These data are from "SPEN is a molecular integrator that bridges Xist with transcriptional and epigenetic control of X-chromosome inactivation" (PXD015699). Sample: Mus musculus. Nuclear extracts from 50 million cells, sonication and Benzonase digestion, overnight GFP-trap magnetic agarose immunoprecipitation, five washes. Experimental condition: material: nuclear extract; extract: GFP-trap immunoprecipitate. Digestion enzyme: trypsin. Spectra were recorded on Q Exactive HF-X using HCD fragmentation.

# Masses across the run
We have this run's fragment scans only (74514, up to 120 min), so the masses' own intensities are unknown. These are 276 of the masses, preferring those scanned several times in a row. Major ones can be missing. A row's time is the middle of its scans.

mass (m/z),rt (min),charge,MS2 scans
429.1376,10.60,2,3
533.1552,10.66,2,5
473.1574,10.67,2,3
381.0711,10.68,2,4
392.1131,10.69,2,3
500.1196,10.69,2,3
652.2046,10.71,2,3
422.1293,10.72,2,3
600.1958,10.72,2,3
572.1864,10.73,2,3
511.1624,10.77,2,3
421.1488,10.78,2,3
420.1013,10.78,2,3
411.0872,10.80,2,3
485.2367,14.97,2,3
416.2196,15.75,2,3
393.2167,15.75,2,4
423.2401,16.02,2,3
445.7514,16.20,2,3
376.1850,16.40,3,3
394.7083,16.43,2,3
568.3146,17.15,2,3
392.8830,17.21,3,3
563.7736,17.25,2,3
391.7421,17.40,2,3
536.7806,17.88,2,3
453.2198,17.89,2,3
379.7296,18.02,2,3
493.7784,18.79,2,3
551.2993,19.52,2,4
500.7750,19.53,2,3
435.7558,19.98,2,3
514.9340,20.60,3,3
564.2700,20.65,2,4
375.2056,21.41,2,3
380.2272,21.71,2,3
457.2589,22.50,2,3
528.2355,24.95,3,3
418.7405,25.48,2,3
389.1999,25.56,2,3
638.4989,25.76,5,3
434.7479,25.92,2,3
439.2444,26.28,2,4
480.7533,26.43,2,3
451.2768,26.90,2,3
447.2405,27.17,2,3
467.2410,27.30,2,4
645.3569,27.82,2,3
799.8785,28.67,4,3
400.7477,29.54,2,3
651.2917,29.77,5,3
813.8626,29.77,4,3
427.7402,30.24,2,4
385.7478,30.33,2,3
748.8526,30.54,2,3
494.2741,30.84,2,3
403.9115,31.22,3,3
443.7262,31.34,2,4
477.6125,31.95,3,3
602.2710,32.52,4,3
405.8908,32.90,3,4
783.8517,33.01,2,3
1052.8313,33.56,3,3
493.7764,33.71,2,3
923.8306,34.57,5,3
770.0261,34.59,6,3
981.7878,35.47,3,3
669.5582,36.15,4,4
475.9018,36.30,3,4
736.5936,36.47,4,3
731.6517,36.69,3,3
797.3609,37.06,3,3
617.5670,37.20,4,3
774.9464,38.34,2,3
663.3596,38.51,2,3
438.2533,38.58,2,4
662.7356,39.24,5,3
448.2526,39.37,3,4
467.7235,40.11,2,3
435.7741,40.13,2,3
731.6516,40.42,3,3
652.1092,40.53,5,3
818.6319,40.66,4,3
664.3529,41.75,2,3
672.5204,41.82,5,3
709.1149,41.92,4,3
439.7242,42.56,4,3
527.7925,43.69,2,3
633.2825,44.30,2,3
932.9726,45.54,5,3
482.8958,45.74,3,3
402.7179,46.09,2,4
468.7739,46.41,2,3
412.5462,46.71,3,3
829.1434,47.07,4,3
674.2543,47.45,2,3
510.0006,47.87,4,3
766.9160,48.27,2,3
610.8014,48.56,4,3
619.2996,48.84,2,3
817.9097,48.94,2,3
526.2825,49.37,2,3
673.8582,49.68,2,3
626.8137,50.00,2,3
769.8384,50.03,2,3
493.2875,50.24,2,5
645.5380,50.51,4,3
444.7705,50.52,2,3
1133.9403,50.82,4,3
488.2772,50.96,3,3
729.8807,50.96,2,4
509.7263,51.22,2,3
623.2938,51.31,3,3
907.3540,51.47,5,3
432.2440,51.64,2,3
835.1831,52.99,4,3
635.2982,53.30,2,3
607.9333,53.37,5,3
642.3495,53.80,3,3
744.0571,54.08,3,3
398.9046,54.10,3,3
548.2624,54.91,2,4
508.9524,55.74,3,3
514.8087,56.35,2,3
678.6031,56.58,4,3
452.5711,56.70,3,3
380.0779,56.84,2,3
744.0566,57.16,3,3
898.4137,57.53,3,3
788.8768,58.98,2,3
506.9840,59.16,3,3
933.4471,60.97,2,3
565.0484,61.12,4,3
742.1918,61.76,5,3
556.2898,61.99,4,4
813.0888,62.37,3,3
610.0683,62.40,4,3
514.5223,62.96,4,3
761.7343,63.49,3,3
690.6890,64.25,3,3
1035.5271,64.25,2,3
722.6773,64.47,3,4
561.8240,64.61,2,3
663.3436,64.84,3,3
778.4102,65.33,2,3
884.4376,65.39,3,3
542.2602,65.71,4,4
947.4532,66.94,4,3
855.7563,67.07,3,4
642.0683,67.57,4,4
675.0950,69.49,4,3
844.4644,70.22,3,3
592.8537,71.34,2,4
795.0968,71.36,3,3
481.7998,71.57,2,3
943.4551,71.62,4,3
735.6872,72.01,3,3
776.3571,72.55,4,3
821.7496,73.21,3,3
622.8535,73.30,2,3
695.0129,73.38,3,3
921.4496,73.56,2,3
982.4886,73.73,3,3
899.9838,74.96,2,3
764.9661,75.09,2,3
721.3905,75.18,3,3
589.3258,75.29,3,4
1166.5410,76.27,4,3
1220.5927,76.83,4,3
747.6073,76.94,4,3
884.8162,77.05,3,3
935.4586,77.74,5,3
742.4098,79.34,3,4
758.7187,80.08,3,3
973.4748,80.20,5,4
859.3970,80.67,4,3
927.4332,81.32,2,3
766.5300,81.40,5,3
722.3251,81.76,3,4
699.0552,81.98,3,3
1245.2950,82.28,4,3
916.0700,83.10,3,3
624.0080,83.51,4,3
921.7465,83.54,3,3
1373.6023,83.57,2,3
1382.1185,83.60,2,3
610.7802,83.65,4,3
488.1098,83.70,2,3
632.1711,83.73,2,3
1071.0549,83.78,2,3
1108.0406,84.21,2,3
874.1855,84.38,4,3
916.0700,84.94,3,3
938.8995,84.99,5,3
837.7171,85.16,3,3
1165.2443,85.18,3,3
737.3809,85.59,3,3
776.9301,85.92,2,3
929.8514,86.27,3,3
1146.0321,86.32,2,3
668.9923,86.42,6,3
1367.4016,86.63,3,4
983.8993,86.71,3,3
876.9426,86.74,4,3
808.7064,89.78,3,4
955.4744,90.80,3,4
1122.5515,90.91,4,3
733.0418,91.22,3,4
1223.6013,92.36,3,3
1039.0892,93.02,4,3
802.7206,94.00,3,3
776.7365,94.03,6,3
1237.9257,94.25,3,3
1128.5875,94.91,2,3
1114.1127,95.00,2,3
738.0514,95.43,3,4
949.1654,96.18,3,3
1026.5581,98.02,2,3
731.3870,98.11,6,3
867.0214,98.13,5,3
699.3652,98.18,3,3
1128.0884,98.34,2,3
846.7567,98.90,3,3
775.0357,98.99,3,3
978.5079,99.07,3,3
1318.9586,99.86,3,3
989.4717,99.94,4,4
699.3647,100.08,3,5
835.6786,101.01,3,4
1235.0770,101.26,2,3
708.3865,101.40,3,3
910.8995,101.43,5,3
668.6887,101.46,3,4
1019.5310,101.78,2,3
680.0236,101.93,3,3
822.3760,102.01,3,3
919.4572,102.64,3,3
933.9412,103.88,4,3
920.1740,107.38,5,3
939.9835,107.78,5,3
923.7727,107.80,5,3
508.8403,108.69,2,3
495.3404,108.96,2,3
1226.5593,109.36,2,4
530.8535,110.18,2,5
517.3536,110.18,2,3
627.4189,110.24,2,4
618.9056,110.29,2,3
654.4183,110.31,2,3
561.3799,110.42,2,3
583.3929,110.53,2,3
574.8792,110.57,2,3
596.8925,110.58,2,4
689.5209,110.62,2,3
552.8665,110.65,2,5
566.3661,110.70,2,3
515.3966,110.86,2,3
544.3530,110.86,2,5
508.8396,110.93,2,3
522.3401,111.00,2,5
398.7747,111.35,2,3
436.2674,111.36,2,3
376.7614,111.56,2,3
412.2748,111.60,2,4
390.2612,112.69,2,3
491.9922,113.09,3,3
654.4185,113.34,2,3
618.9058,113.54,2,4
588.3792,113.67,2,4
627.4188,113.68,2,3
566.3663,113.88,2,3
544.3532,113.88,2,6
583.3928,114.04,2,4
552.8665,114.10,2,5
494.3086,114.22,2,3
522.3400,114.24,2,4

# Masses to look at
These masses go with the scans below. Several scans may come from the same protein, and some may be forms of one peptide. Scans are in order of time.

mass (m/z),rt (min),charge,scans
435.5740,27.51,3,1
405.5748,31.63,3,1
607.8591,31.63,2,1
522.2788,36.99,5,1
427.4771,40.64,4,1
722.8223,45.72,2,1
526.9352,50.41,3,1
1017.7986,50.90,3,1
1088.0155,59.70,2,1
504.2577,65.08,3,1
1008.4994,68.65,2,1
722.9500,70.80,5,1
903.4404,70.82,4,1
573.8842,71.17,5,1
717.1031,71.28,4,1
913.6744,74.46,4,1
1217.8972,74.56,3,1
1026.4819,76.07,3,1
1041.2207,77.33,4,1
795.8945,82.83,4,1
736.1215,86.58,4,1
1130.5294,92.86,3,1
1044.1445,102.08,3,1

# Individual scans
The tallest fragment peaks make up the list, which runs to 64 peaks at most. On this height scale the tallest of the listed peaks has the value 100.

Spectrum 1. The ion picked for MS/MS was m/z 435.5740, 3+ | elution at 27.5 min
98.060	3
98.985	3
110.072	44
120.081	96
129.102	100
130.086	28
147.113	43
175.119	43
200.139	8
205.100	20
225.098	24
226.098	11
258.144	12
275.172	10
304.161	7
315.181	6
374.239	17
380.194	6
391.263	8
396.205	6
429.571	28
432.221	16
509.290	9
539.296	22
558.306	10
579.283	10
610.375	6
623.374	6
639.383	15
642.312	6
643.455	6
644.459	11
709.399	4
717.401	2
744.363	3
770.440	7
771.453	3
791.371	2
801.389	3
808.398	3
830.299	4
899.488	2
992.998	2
Sequence: QVLRQTFQER [99%]
Fragment annotation: imm F (120.081) | y1 (175.119) | a2 (200.139) | y2 (304.161) | prec-H2O+++ (429.571) | y3 (432.221) | y8++ (539.296) | y4 (579.283) | b6-NH3 (709.399) | y6-NH3 (791.371) | y6 (808.398)

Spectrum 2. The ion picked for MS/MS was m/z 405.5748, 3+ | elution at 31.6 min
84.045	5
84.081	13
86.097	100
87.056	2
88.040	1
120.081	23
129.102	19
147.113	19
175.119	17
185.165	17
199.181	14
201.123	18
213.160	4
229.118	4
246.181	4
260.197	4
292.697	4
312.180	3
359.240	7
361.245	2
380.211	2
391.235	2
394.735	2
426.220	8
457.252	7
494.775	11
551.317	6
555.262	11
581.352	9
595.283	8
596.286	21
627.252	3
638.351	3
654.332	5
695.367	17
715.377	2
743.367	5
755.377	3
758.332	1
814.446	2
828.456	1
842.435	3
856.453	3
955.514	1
Sequence: LLAEARESVVK [99%]
Fragment annotation: imm E-H2O (84.045) | imm K-NH3 (84.081) | imm L/I (86.097) | y1-H2O (129.102) | y1 (147.113) | a2 (199.181) | y2 (246.181) | y7++ (394.735) | y9++ (494.775) | y10++ (551.317)
Apparently also in the isolation window: ESVFTVEGGHR, 3+, precursor 406.54. Ions: y1 (175.119) | y2 (312.180) | y4 (426.220) | y5 (555.262) | y6 (654.332) | y7 (755.377)

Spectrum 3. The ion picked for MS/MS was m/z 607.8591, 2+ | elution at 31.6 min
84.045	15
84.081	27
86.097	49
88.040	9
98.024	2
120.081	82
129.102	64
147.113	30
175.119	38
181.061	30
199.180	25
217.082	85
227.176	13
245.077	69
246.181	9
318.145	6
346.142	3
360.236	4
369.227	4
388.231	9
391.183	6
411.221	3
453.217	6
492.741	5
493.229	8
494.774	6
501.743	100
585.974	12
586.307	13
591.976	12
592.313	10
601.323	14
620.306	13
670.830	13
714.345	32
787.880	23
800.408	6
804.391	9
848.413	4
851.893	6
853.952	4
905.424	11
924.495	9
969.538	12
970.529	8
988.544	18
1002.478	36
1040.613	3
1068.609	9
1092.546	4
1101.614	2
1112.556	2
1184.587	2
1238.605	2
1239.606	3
The same neutral mass as scan 2, in a different charge state and at about the same time. Shared peaks include scan 2's y1, y2 and y9++.
Sequence: LLAEARESVVK [90%]
Fragment annotation: imm E-H2O (84.045) | imm K-NH3 (84.081) | imm L/I (86.097) | y1-H2O (129.102) | y1 (147.113) | a2 (199.180) | b2 (227.176) | y2 (246.181) | y9++ (494.774) | b9 (969.538) | y9-H2O (970.529) | y9 (988.544) | a10 (1040.613) | b10 (1068.609)

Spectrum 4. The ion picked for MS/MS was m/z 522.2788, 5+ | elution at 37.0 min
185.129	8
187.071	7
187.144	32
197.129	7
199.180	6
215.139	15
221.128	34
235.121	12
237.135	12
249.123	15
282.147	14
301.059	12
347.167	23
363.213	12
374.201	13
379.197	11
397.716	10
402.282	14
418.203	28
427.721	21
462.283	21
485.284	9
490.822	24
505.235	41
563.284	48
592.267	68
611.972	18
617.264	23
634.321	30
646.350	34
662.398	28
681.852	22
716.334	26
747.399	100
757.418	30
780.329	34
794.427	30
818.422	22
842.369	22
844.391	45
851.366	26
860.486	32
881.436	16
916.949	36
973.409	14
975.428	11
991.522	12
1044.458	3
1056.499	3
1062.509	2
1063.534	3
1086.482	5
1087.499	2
Sequence: KPHVVTIAGENRDAQMLTEDVKR [90%]
Fragment annotation: b3 (363.213) | y6++ (374.201) | y3 (402.282) | b4 (462.283) | y5 (646.350) | b6 (662.398) | y6 (747.399) | y7 (860.486) | y15++ (881.436) | y16++ (916.949) | y8 (991.522)

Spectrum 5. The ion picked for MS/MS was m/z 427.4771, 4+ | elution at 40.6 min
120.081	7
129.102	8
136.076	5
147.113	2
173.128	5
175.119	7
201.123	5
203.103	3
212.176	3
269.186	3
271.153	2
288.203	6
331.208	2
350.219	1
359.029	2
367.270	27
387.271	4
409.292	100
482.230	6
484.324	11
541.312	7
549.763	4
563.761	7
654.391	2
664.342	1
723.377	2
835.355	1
Sequence: KSEAEFRDYPPVLR [90%]
Fragment annotation: imm F (120.081) | imm Y (136.076) | y1 (175.119) | y2 (288.203) | y3 (387.271) | b8++ (482.230) | y4 (484.324) | b9++ (563.761)

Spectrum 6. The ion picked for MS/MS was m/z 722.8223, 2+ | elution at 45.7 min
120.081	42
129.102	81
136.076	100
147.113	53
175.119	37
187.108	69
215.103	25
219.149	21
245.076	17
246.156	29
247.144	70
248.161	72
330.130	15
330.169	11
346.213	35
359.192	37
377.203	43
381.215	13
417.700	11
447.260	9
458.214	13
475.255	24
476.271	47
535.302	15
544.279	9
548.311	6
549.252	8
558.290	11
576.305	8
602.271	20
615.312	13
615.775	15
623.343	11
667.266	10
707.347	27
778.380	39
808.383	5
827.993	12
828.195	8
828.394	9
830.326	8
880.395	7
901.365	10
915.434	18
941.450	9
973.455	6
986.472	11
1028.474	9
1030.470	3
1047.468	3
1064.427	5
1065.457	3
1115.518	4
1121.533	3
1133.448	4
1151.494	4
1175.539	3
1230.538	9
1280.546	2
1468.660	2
Sequence: DVDEAHYAYSFK [99%]
Fragment annotation: imm F (120.081) | y1-H2O (129.102) | imm Y (136.076) | y1 (147.113) | a2 (187.108) | b2 (215.103) | internal DE (245.076) | b3 (330.130) | y3 (381.215) | y7++ (458.214) | y4 (544.279) | y9-H2O++ (549.252) | y5 (615.312) | y10++ (615.775) | b6 (667.266) | y6 (778.380) | b7 (830.326) | b8 (901.365) | y7 (915.434) | y8 (986.472) | b9 (1064.427) | y9 (1115.518) | b10-H2O (1133.448) | y10 (1230.538)
Apparently also in the isolation window: AMRENPYANAGKNPDEVSYAGDNFVR, 4+, precursor 722.09. Ions: y1 (175.119) | y4 (535.302) | b5 (602.271) | y6 (707.347) | y8 (941.450) | y9 (1028.474) | b9 (1047.468) | y13 (1468.660)

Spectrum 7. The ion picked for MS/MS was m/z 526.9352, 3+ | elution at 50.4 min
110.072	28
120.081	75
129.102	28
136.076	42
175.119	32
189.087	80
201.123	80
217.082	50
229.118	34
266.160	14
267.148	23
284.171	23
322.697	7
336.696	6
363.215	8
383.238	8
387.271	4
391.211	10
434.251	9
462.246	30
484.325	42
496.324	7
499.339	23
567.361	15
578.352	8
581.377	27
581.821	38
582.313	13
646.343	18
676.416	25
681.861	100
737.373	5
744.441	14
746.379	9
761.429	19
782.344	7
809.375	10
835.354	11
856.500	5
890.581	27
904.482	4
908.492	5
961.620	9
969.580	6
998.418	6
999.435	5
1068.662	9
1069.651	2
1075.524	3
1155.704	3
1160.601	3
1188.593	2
Relative to scan 5, the neutral mass is about 128.10 Da lighter. Shared peaks include scan 5's y1, y3 and y4.
Sequence: SEAEFRDYPPVLR [99%]
Fragment annotation: imm F (120.081) | imm Y (136.076) | y1 (175.119) | a2 (189.087) | b2 (217.082) | y3 (387.271) | y4 (484.325) | y5 (581.377) | y9++ (581.821) | y10++ (646.343) | y11++ (681.861) | y12-H2O++ (737.373) | y6 (744.441) | y12++ (746.379) | b7 (835.354) | b8 (998.418)

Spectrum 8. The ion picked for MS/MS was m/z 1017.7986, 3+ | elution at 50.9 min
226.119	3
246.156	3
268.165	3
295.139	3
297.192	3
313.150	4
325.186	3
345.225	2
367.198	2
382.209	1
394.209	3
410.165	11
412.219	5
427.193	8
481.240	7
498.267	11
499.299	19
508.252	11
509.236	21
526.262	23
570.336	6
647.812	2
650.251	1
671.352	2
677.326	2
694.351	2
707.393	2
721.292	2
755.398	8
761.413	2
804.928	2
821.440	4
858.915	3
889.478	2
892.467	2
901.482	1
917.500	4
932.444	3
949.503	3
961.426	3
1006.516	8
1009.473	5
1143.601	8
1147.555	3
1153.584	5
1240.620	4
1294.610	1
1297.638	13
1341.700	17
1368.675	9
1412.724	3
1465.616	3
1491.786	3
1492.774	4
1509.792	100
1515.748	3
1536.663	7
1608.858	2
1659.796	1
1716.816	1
Sequence: VAPYRPDQQVEEDDDFMDENQGKGIR [60%]; none of these [40%]
Fragment annotation: b3 (268.165) | y3 (345.225) | y11++ (647.812) | y8 (901.482) | y10 (1147.555) | y11 (1294.610)
Apparently also in the isolation window: GNFGGSFAGSFGGAGGHAPGVAR, 2+, precursor 1017.98. Ions: y2 (246.156) | y5 (499.299) | y6 (570.336) | y7 (707.393) | y9 (821.440) | y10 (892.467) | y12 (1006.516) | y13 (1153.584) | y14 (1240.620) | y15 (1297.638) | y16 (1368.675) | b17 (1465.616) | y17 (1515.748) | b18 (1536.663) | y19 (1659.796) | y20 (1716.816)

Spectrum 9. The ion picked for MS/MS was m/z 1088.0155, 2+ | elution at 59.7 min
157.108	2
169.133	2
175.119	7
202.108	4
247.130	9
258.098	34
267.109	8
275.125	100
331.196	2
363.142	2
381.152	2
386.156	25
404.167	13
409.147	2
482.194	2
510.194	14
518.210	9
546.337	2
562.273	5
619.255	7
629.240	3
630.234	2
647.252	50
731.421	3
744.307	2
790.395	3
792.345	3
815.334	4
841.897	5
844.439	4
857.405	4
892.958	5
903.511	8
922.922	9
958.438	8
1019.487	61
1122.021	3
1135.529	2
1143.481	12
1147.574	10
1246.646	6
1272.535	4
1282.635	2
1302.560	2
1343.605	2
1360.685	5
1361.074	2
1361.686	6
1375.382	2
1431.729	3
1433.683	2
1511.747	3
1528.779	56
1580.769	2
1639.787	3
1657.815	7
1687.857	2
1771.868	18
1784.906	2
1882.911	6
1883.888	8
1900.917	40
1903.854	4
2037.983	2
Sequence: HHENEPANVDEATRLMAQL [99%]
Fragment annotation: a2 (247.130) | internal HE (267.109) | b2 (275.125) | y3 (331.196) | internal HEN-H2O (363.142) | internal HEN (381.152) | b3-H2O (386.156) | b3 (404.167) | internal HENE (510.194) | b4 (518.210) | a5 (619.255) | b5-H2O (629.240) | b5-NH3 (630.234) | b5 (647.252) | y6 (731.421) | b6 (744.307) | b14-NH3++ (792.345) | b7 (815.334) | b15++ (857.405) | y8 (903.511) | b16++ (922.922) | b17++ (958.438) | y18++ (1019.487) | b10 (1143.481) | y10 (1147.574) | y11 (1246.646) | b11 (1272.535) | y12 (1360.685) | y12 isotope (1361.686) | y13 (1431.729) | y14-NH3 (1511.747) | y14 (1528.779) | y15-H2O (1639.787) | y15 (1657.815) | y16 (1771.868) | y17-H2O (1882.911) | y17-NH3 (1883.888) | y17 (1900.917) | y18 (2037.983)

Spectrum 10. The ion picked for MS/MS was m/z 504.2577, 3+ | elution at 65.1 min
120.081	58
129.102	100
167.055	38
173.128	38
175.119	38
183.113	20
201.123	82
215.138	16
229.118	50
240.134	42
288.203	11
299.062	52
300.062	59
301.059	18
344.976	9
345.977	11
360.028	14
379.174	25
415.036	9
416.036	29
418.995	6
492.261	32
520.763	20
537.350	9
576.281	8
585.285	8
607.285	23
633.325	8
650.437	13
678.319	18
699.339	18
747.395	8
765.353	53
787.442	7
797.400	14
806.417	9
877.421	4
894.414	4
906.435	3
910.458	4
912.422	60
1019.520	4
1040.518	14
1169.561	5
Sequence: IDIEKFSADLTCR [99%]
Fragment annotation: imm F (120.081) | y1 (175.119) | a2 (201.123) | internal LT (215.138) | b2 (229.118) | y3 (379.174) | y4 (492.261) | y9++ (520.763) | y10-H2O++ (576.281) | y10++ (585.285) | y5 (607.285) | y6 (678.319) | y12++ (699.339) | y7 (765.353) | y8-H2O (894.414) | y8 (912.422) | y9 (1040.518) | y10 (1169.561)

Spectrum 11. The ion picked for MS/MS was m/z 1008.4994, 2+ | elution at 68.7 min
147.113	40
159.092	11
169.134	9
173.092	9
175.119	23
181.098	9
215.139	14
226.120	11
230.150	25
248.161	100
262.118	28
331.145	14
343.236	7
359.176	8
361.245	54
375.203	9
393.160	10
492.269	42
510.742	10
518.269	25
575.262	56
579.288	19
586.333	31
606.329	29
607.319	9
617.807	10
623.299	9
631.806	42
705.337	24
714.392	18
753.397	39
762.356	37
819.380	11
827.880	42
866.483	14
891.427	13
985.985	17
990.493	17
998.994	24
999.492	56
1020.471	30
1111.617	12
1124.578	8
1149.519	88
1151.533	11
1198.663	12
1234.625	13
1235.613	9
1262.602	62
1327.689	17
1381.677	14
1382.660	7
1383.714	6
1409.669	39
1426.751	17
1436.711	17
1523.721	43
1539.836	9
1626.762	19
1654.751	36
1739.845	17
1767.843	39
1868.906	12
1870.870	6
Sequence: TAYRSPNTEEIFNMLTK isolated at M+1 [99%]
Fragment annotation: y1 (147.113) | b2 (173.092) | internal LT (215.139) | y2-H2O (230.150) | y2 (248.161) | internal FN (262.118) | y3-H2O (343.236) | internal NML (359.176) | y3 (361.245) | internal IFN (375.203) | internal FNM (393.160) | b9++ (510.742) | b10++ (575.262) | b5 (579.288) | y5 (606.329) | b11++ (631.806) | b12++ (705.337) | y6 (753.397) | b13++ (762.356) | b14++ (827.880) | y7 (866.483) | b8 (891.427) | prec-H2O++ (998.994) | prec-NH3++ (999.492) | b9 (1020.471) | y9 (1124.578) | b10 (1149.519) | b11 (1262.602) | a12 (1381.677) | b12 (1409.669) | y12 (1436.711) | b13 (1523.721) | a14 (1626.762) | b14 (1654.751) | a15 (1739.845) | b15 (1767.843)

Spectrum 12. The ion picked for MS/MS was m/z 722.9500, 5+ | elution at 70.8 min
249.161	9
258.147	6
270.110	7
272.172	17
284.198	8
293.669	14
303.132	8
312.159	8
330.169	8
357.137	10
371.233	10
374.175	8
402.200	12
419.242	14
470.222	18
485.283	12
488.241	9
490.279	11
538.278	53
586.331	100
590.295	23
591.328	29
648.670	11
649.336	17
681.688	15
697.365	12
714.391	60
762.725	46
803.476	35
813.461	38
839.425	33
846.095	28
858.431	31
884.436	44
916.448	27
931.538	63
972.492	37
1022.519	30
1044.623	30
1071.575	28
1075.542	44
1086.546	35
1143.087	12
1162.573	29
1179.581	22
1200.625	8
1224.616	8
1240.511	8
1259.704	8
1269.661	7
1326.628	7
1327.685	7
Sequence: IDTASLGDSTDSYIEVLDGSRVHPETYEWARK [90%]
Fragment annotation: internal SLG (258.147) | b3-H2O (312.159) | b3 (330.169) | b5-H2O (470.222) | b5 (488.241) | y9++ (590.295) | y16+++ (648.670) | y17+++ (681.688) | y14++ (858.431) | y16++ (972.492) | y18++ (1086.546) | y19++ (1143.087) | y9-NH3 (1162.573) | y9 (1179.581) | y20++ (1224.616)

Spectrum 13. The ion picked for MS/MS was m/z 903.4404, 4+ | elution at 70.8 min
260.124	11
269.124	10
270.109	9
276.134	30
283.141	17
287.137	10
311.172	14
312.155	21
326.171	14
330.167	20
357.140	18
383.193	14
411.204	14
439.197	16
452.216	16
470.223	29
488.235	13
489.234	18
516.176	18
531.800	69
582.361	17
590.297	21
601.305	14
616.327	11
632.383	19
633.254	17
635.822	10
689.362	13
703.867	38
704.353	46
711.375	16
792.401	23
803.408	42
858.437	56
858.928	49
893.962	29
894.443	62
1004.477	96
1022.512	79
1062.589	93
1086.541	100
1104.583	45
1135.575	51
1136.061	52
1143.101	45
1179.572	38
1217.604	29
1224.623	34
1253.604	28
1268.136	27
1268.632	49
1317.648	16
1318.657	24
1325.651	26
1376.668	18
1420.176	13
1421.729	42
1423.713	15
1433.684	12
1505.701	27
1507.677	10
The same neutral mass as scan 12, at another charge and at about the same time. Shared peaks include that scan's b3, b5, y9, y9++, y14++, y18++, y19++ and y20++.
Sequence: IDTASLGDSTDSYIEVLDGSRVHPETYEWARK [90%]
Fragment annotation: internal TAS (260.124) | b3-H2O (312.155) | b3 (330.167) | b4-H2O (383.193) | b5-H2O (470.223) | b5 (488.235) | y9++ (590.297) | y5 (689.362) | y14++ (858.437) | y18++ (1086.541) | y19++ (1143.101) | y9 (1179.572) | y20++ (1224.623) | y21++ (1268.136) | y21++ isotope (1268.632) | y22++ (1325.651) | y26++ (1505.701)

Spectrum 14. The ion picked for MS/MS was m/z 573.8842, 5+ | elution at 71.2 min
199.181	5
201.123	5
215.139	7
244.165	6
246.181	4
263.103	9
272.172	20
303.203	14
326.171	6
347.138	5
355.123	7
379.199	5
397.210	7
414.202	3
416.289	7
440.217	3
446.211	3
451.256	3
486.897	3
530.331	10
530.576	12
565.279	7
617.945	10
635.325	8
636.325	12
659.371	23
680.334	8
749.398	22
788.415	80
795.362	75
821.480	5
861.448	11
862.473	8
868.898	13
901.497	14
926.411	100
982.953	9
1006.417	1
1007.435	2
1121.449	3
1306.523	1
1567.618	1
Sequence: KRPSFDDRLEDDDFDLIEENLGVK [90%]
Fragment annotation: y2 (246.181) | internal FD (263.103) | y3 (303.203) | internal ENLG (414.202) | y4 (416.289) | y8++ (451.256) | y5 (530.331) | b13+++ (530.576) | b15+++ (617.945) | y6 (659.371) | b11++ (680.334) | y7 (788.415) | b13++ (795.362) | b14++ (868.898) | y8 (901.497) | b15++ (926.411) | b16++ (982.953)

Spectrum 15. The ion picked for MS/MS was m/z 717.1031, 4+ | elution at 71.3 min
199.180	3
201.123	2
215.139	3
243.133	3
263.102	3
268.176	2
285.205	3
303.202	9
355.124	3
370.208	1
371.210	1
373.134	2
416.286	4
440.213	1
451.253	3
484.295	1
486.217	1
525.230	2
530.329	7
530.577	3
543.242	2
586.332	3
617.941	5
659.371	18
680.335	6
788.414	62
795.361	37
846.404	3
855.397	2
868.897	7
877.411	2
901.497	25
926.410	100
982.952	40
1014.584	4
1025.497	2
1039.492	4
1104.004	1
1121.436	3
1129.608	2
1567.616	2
The same neutral mass as scan 14, at another charge and at about the same time. The peaks in common include scan 14's b16++, y3, y4, y5, y6, y7, y8 and y8++.
Sequence: KRPSFDDRLEDDDFDLIEENLGVK [99%]
Fragment annotation: internal LE-CO (215.139) | internal LE (243.133) | internal FD (263.102) | b2-NH3 (268.176) | b2 (285.205) | y3 (303.202) | internal EEN-H2O (355.124) | internal EEN (373.134) | y4 (416.286) | y8++ (451.253) | internal IEEN (486.217) | y5 (530.329) | b13+++ (530.577) | b15+++ (617.941) | y6 (659.371) | b11++ (680.335) | y7 (788.414) | b13++ (795.361) | b7 (846.404) | b14++ (868.897) | y8 (901.497) | b15++ (926.410) | b16++ (982.952) | y9 (1014.584) | b17++ (1039.492) | y10 (1129.608)

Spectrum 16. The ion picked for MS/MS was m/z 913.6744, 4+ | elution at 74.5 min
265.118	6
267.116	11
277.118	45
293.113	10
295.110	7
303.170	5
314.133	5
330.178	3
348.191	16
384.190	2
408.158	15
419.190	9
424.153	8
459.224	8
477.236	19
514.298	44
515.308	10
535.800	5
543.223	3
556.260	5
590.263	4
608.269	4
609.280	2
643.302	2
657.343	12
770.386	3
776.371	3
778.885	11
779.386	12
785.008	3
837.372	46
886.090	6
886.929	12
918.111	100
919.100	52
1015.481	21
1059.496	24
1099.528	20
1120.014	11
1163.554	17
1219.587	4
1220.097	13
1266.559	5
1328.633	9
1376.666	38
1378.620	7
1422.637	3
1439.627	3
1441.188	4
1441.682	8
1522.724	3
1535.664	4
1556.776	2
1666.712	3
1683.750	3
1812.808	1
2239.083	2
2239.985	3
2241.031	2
Sequence: SIFEMYEPSELESSHLTDQDNEIRATDLPER [90%]
Fragment annotation: internal YE-CO (265.118) | internal MY-CO (267.116) | internal FE (277.118) | internal YE (293.113) | internal MY (295.110) | b3-H2O (330.178) | b3 (348.191) | y3-NH3 (384.190) | internal FEM (408.158) | internal EMY (424.153) | b4-H2O (459.224) | b4 (477.236) | y4 (514.298) | y9++ (535.800) | internal PSELE (556.260) | b5-H2O (590.263) | b5 (608.269) | y11++ (657.343) | y13-NH3++ (770.386) | y13++ (778.885) | y13++ isotope (779.386) | y15++ (886.929) | y24+++ (918.111) | y26+++ (1015.481) | y20++ (1163.554) | y21++ (1220.097) | y24++ (1376.666) | y25++ (1441.188) | y25++ isotope (1441.682) | y26++ (1522.724) | y13 (1556.776)

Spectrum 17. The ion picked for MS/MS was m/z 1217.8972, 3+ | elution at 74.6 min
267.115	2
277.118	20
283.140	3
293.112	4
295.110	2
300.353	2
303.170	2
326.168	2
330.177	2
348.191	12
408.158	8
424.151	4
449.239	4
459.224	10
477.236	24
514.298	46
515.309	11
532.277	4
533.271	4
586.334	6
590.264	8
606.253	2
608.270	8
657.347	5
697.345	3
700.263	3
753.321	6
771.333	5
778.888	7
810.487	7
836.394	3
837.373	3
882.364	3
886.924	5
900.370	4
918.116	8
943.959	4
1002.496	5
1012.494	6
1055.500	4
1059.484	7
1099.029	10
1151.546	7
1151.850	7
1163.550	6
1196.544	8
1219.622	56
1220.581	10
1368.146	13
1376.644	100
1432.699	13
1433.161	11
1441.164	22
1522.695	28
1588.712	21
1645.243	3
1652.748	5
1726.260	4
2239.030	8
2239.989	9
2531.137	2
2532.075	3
Same neutral mass as scan 16, in a different charge state and at about the same time. Recurring here: that scan's y4, y11++, y13++, y15++, y20++, y24++, y25++ and y26++.
Sequence: SIFEMYEPSELESSHLTDQDNEIRATDLPER [90%]
Fragment annotation: internal MY-CO (267.115) | internal FE (277.118) | internal YE (293.112) | internal MY (295.110) | internal DLP (326.168) | b3-H2O (330.177) | b3 (348.191) | internal FEM (408.158) | internal EMY (424.151) | a4 (449.239) | b4-H2O (459.224) | b4 (477.236) | y4 (514.298) | b5-H2O (590.264) | b5 (608.270) | y11++ (657.347) | b6-H2O (753.321) | b6 (771.333) | y13++ (778.888) | y14++ (836.394) | b7-H2O (882.364) | y15++ (886.924) | b7 (900.370) | y18++ (1055.500) | y19++ (1099.029) | y20++ (1163.550) | y24-NH3++ (1368.146) | y24++ (1376.644) | y25++ (1441.164) | y26++ (1522.695) | y28++ (1652.748) | y29++ (1726.260)

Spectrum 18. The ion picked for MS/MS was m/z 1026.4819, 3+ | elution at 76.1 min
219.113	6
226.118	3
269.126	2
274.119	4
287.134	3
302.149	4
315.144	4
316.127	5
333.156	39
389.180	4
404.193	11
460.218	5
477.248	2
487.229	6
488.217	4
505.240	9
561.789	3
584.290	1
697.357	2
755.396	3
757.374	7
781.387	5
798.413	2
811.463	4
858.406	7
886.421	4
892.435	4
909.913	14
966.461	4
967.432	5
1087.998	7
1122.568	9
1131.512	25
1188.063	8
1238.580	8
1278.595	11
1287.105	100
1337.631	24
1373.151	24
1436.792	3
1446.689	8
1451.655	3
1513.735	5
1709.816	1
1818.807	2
Sequence: NAFATPTISLQDSCDYLDRGQPTSSFSR [99%]
Fragment annotation: internal AF (219.113) | internal QP (226.118) | b3-H2O (315.144) | b3-NH3 (316.127) | b3 (333.156) | b4 (404.193) | a5 (477.248) | b5-H2O (487.229) | b5-NH3 (488.217) | b5 (505.240) | y10++ (561.789) | b6-H2O (584.290) | y13++ (757.374) | y7 (781.387) | b8-H2O (798.413) | b9-NH3 (886.421) | y16++ (909.913) | y9 (966.461) | y17++ (967.432) | y19++ (1087.998) | y10 (1122.568) | y20++ (1131.512) | y21++ (1188.063) | y22++ (1238.580) | y23-NH3++ (1278.595) | y23++ (1287.105) | y24++ (1337.631) | y25++ (1373.151) | y26++ (1446.689) | y13 (1513.735) | y16 (1818.807)

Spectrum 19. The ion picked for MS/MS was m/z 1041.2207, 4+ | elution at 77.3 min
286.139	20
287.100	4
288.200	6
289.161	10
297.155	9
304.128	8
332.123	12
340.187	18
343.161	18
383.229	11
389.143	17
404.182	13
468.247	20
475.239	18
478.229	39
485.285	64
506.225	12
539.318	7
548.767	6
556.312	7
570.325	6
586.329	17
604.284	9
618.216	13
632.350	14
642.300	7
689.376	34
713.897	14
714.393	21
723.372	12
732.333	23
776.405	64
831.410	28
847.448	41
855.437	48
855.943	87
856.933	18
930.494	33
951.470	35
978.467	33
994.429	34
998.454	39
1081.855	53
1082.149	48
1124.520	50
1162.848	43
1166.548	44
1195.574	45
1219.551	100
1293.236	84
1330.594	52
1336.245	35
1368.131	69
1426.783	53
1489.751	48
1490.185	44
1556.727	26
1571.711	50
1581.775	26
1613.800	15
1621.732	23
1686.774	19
Sequence: GVEGYGNDQTYFEEIKQFYYRDEFSHQVQEWNR [90%]
Fragment annotation: b3 (286.139) | y2 (289.161) | b4 (343.161) | y3 (475.239) | a5 (478.229) | b5 (506.225) | y8++ (548.767) | y4 (604.284) | y5 (732.333) | y6 (831.410) | y28+++ (1219.551) | y24++ (1621.732)

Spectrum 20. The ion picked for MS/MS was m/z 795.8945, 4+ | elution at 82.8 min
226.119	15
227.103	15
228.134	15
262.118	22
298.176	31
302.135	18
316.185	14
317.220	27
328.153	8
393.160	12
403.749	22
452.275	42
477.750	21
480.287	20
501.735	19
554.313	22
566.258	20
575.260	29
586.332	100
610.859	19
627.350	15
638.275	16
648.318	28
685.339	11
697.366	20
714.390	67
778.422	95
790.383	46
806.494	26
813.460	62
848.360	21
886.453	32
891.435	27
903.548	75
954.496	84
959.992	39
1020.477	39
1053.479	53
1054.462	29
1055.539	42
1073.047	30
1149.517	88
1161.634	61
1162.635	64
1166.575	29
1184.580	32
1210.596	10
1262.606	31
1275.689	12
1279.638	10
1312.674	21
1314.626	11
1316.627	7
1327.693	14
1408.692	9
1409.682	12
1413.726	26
Sequence: TAYRSPNTEEIFNMLTKETPETFYIGK [99%]
Fragment annotation: internal PE (227.103) | internal FN (262.118) | y3 (317.220) | internal ETP (328.153) | internal FNM (393.160) | y8++ (477.750) | y4 (480.287) | b9-H2O++ (501.735) | b10-H2O++ (566.258) | b10++ (575.260) | y5 (627.350) | b7 (790.383) | y15++ (886.453) | b8 (891.435) | y8 (954.496) | y16++ (959.992) | b9 (1020.477) | y9 (1055.539) | b10 (1149.517) | y10-H2O (1166.575) | y10 (1184.580) | b11 (1262.606) | y11 (1312.674) | b12 (1409.682) | y12 (1413.726)

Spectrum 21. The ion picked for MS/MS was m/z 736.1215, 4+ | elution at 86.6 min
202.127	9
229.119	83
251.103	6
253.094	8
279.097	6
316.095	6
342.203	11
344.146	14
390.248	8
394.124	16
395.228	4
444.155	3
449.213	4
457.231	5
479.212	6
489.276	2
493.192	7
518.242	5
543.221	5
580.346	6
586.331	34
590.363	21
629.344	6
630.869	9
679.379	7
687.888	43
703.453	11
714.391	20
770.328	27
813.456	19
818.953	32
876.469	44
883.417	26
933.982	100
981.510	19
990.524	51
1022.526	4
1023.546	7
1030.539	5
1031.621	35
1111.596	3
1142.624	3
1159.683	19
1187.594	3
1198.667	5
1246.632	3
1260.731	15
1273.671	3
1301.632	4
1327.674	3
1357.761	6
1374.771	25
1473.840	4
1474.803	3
Sequence: DHPVFCALVNGEGEVTDFLRLPHFTK [90%]
Fragment annotation: b2 (253.094) | y3 (395.228) | b4 (449.213) | y5 (629.344) | y11-NH3++ (679.379) | y11++ (687.888) | b7 (770.328) | b8 (883.417) | y11 (1374.771) | y12 (1473.840)

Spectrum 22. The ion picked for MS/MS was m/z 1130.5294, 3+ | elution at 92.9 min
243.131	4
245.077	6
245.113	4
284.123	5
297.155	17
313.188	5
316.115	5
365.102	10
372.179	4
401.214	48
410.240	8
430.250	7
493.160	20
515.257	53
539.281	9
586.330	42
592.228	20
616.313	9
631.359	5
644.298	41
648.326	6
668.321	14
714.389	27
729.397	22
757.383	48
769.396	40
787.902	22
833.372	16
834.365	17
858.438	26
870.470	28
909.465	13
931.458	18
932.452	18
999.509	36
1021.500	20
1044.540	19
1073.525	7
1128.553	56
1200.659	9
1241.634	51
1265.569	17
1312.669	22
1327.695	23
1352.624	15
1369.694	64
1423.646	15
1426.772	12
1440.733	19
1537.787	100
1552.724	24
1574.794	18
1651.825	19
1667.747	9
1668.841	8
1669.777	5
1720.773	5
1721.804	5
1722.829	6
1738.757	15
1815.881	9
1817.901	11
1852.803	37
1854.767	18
Sequence: KMAVDALEYDESAEDANPAGALEEILENPER [99%]
Fragment annotation: internal LE (243.131) | internal DE (245.077) | internal PAGA (297.155) | internal AGAL (313.188) | internal AED (316.115) | internal LEE (372.179) | y3 (401.214) | internal PAGAL (410.240) | b4 (430.250) | y4 (515.257) | internal PAGALE (539.281) | b6 (616.313) | y5 (644.298) | y11-NH3++ (648.326) | b7 (729.397) | y6 (757.383) | y14++ (769.396) | b15++ (834.365) | b8 (858.438) | y7 (870.470) | y8 (999.509) | b9 (1021.500) | y9 (1128.553) | y10 (1241.634) | b11 (1265.569) | y11 (1312.669) | y12 (1369.694) | b13 (1423.646) | y13 (1440.733) | y14 (1537.787) | y15 (1651.825) | b16 (1738.757) | b17 (1852.803)

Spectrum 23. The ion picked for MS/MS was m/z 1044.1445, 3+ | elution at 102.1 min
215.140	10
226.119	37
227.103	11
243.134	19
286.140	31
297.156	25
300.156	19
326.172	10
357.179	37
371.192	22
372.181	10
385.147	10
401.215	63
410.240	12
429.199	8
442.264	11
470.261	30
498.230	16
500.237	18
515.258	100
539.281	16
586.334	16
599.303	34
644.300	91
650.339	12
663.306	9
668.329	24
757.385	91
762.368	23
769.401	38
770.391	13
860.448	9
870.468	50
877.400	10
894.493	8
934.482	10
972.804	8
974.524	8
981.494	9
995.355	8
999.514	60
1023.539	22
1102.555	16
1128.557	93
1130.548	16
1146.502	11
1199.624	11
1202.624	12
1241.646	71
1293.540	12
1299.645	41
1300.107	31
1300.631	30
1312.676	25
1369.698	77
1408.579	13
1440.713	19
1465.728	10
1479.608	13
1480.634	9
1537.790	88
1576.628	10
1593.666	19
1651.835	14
Compared with scan 22, this peptide measures about 259.15 Da lighter. Recurring here: that scan's y8, y9, y10, y11, y12, y14, y14++ and y15. Moved by the same mass: scan 22's b16 to 1479.608 (b14 here), b17 to 1593.666 (b15 here).
Sequence: AVDALEYDESAEDANPAGALEEILENPER [99%]
Fragment annotation: internal LE-CO (215.140) | internal PAG (226.119) | internal PE (227.103) | internal LE (243.134) | b3 (286.140) | internal PAGA (297.156) | internal DAL (300.156) | b4 (357.179) | internal GALE (371.192) | y3 (401.215) | internal PAGAL (410.240) | internal DALE (429.199) | a5 (442.264) | b5 (470.261) | y4-NH3 (498.230) | y4 (515.258) | internal PAGALE (539.281) | b6 (599.303) | y5 (644.300) | y6 (757.385) | b7 (762.368) | y14++ (769.401) | y7 (870.468) | b8 (877.400) | y8-H2O (981.494) | y8 (999.514) | y9 (1128.557) | b11-H2O (1146.502) | y10 (1241.646) | b12 (1293.540) | y11 (1312.676) | y12 (1369.698) | b13 (1408.579) | b14 (1479.608) | y14 (1537.790) | b15-NH3 (1576.628) | b15 (1593.666) | y15 (1651.835)

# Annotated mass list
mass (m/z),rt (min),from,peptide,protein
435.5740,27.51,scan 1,QVLRQTFQER,Supt6h
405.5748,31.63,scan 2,LLAEARESVVK,Supt6h
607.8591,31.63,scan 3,LLAEARESVVK,Supt6h
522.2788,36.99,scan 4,KPHVVTIAGENRDAQMLTEDVKR,Supt6h
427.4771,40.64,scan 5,KSEAEFRDYPPVLR,Supt6h
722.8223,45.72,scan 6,DVDEAHYAYSFK,Supt6h
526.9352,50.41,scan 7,SEAEFRDYPPVLR,Supt6h
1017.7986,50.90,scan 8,VAPYRPDQQVEEDDDFMDENQGKGIR (uncertain),"Supt6h, if the peptide is right"
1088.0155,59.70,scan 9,HHENEPANVDEATRLMAQL,Rbis
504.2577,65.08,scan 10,IDIEKFSADLTCR,Supt6h
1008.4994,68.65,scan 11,TAYRSPNTEEIFNMLTK isolated at M+1,Supt6h
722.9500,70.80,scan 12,IDTASLGDSTDSYIEVLDGSRVHPETYEWARK,Supt6h
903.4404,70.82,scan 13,IDTASLGDSTDSYIEVLDGSRVHPETYEWARK,Supt6h
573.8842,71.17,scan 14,KRPSFDDRLEDDDFDLIEENLGVK,Supt6h
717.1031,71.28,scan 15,KRPSFDDRLEDDDFDLIEENLGVK,Supt6h
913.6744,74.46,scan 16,SIFEMYEPSELESSHLTDQDNEIRATDLPER,Supt6h
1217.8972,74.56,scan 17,SIFEMYEPSELESSHLTDQDNEIRATDLPER,Supt6h
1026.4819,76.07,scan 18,NAFATPTISLQDSCDYLDRGQPTSSFSR,Supt6h
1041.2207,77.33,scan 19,GVEGYGNDQTYFEEIKQFYYRDEFSHQVQEWNR,Supt6h
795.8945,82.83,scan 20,TAYRSPNTEEIFNMLTKETPETFYIGK,Supt6h
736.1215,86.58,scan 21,DHPVFCALVNGEGEVTDFLRLPHFTK,Supt6h
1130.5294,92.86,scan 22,KMAVDALEYDESAEDANPAGALEEILENPER,Supt6h
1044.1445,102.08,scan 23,AVDALEYDESAEDANPAGALEEILENPER,Supt6h

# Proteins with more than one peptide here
- Scans 1, 2, 3, 4, 5, 6, 7, 10, 11, 12, 13, 14, 15, 16, 17, 18, 19, 20, 21, 22 and 23: 17 peptides of Transcription elongation factor SPT6 (Supt6h, Q62383). These scans cover residues 88-111, 267-297, 323-350, 604-613, 627-638, 675-707, 733-743, 791-816, 844-866, 898-911, 1037-1098, 1139-1165 and 1270-1282 of its 1726 residues. Scan 8 may belong here too.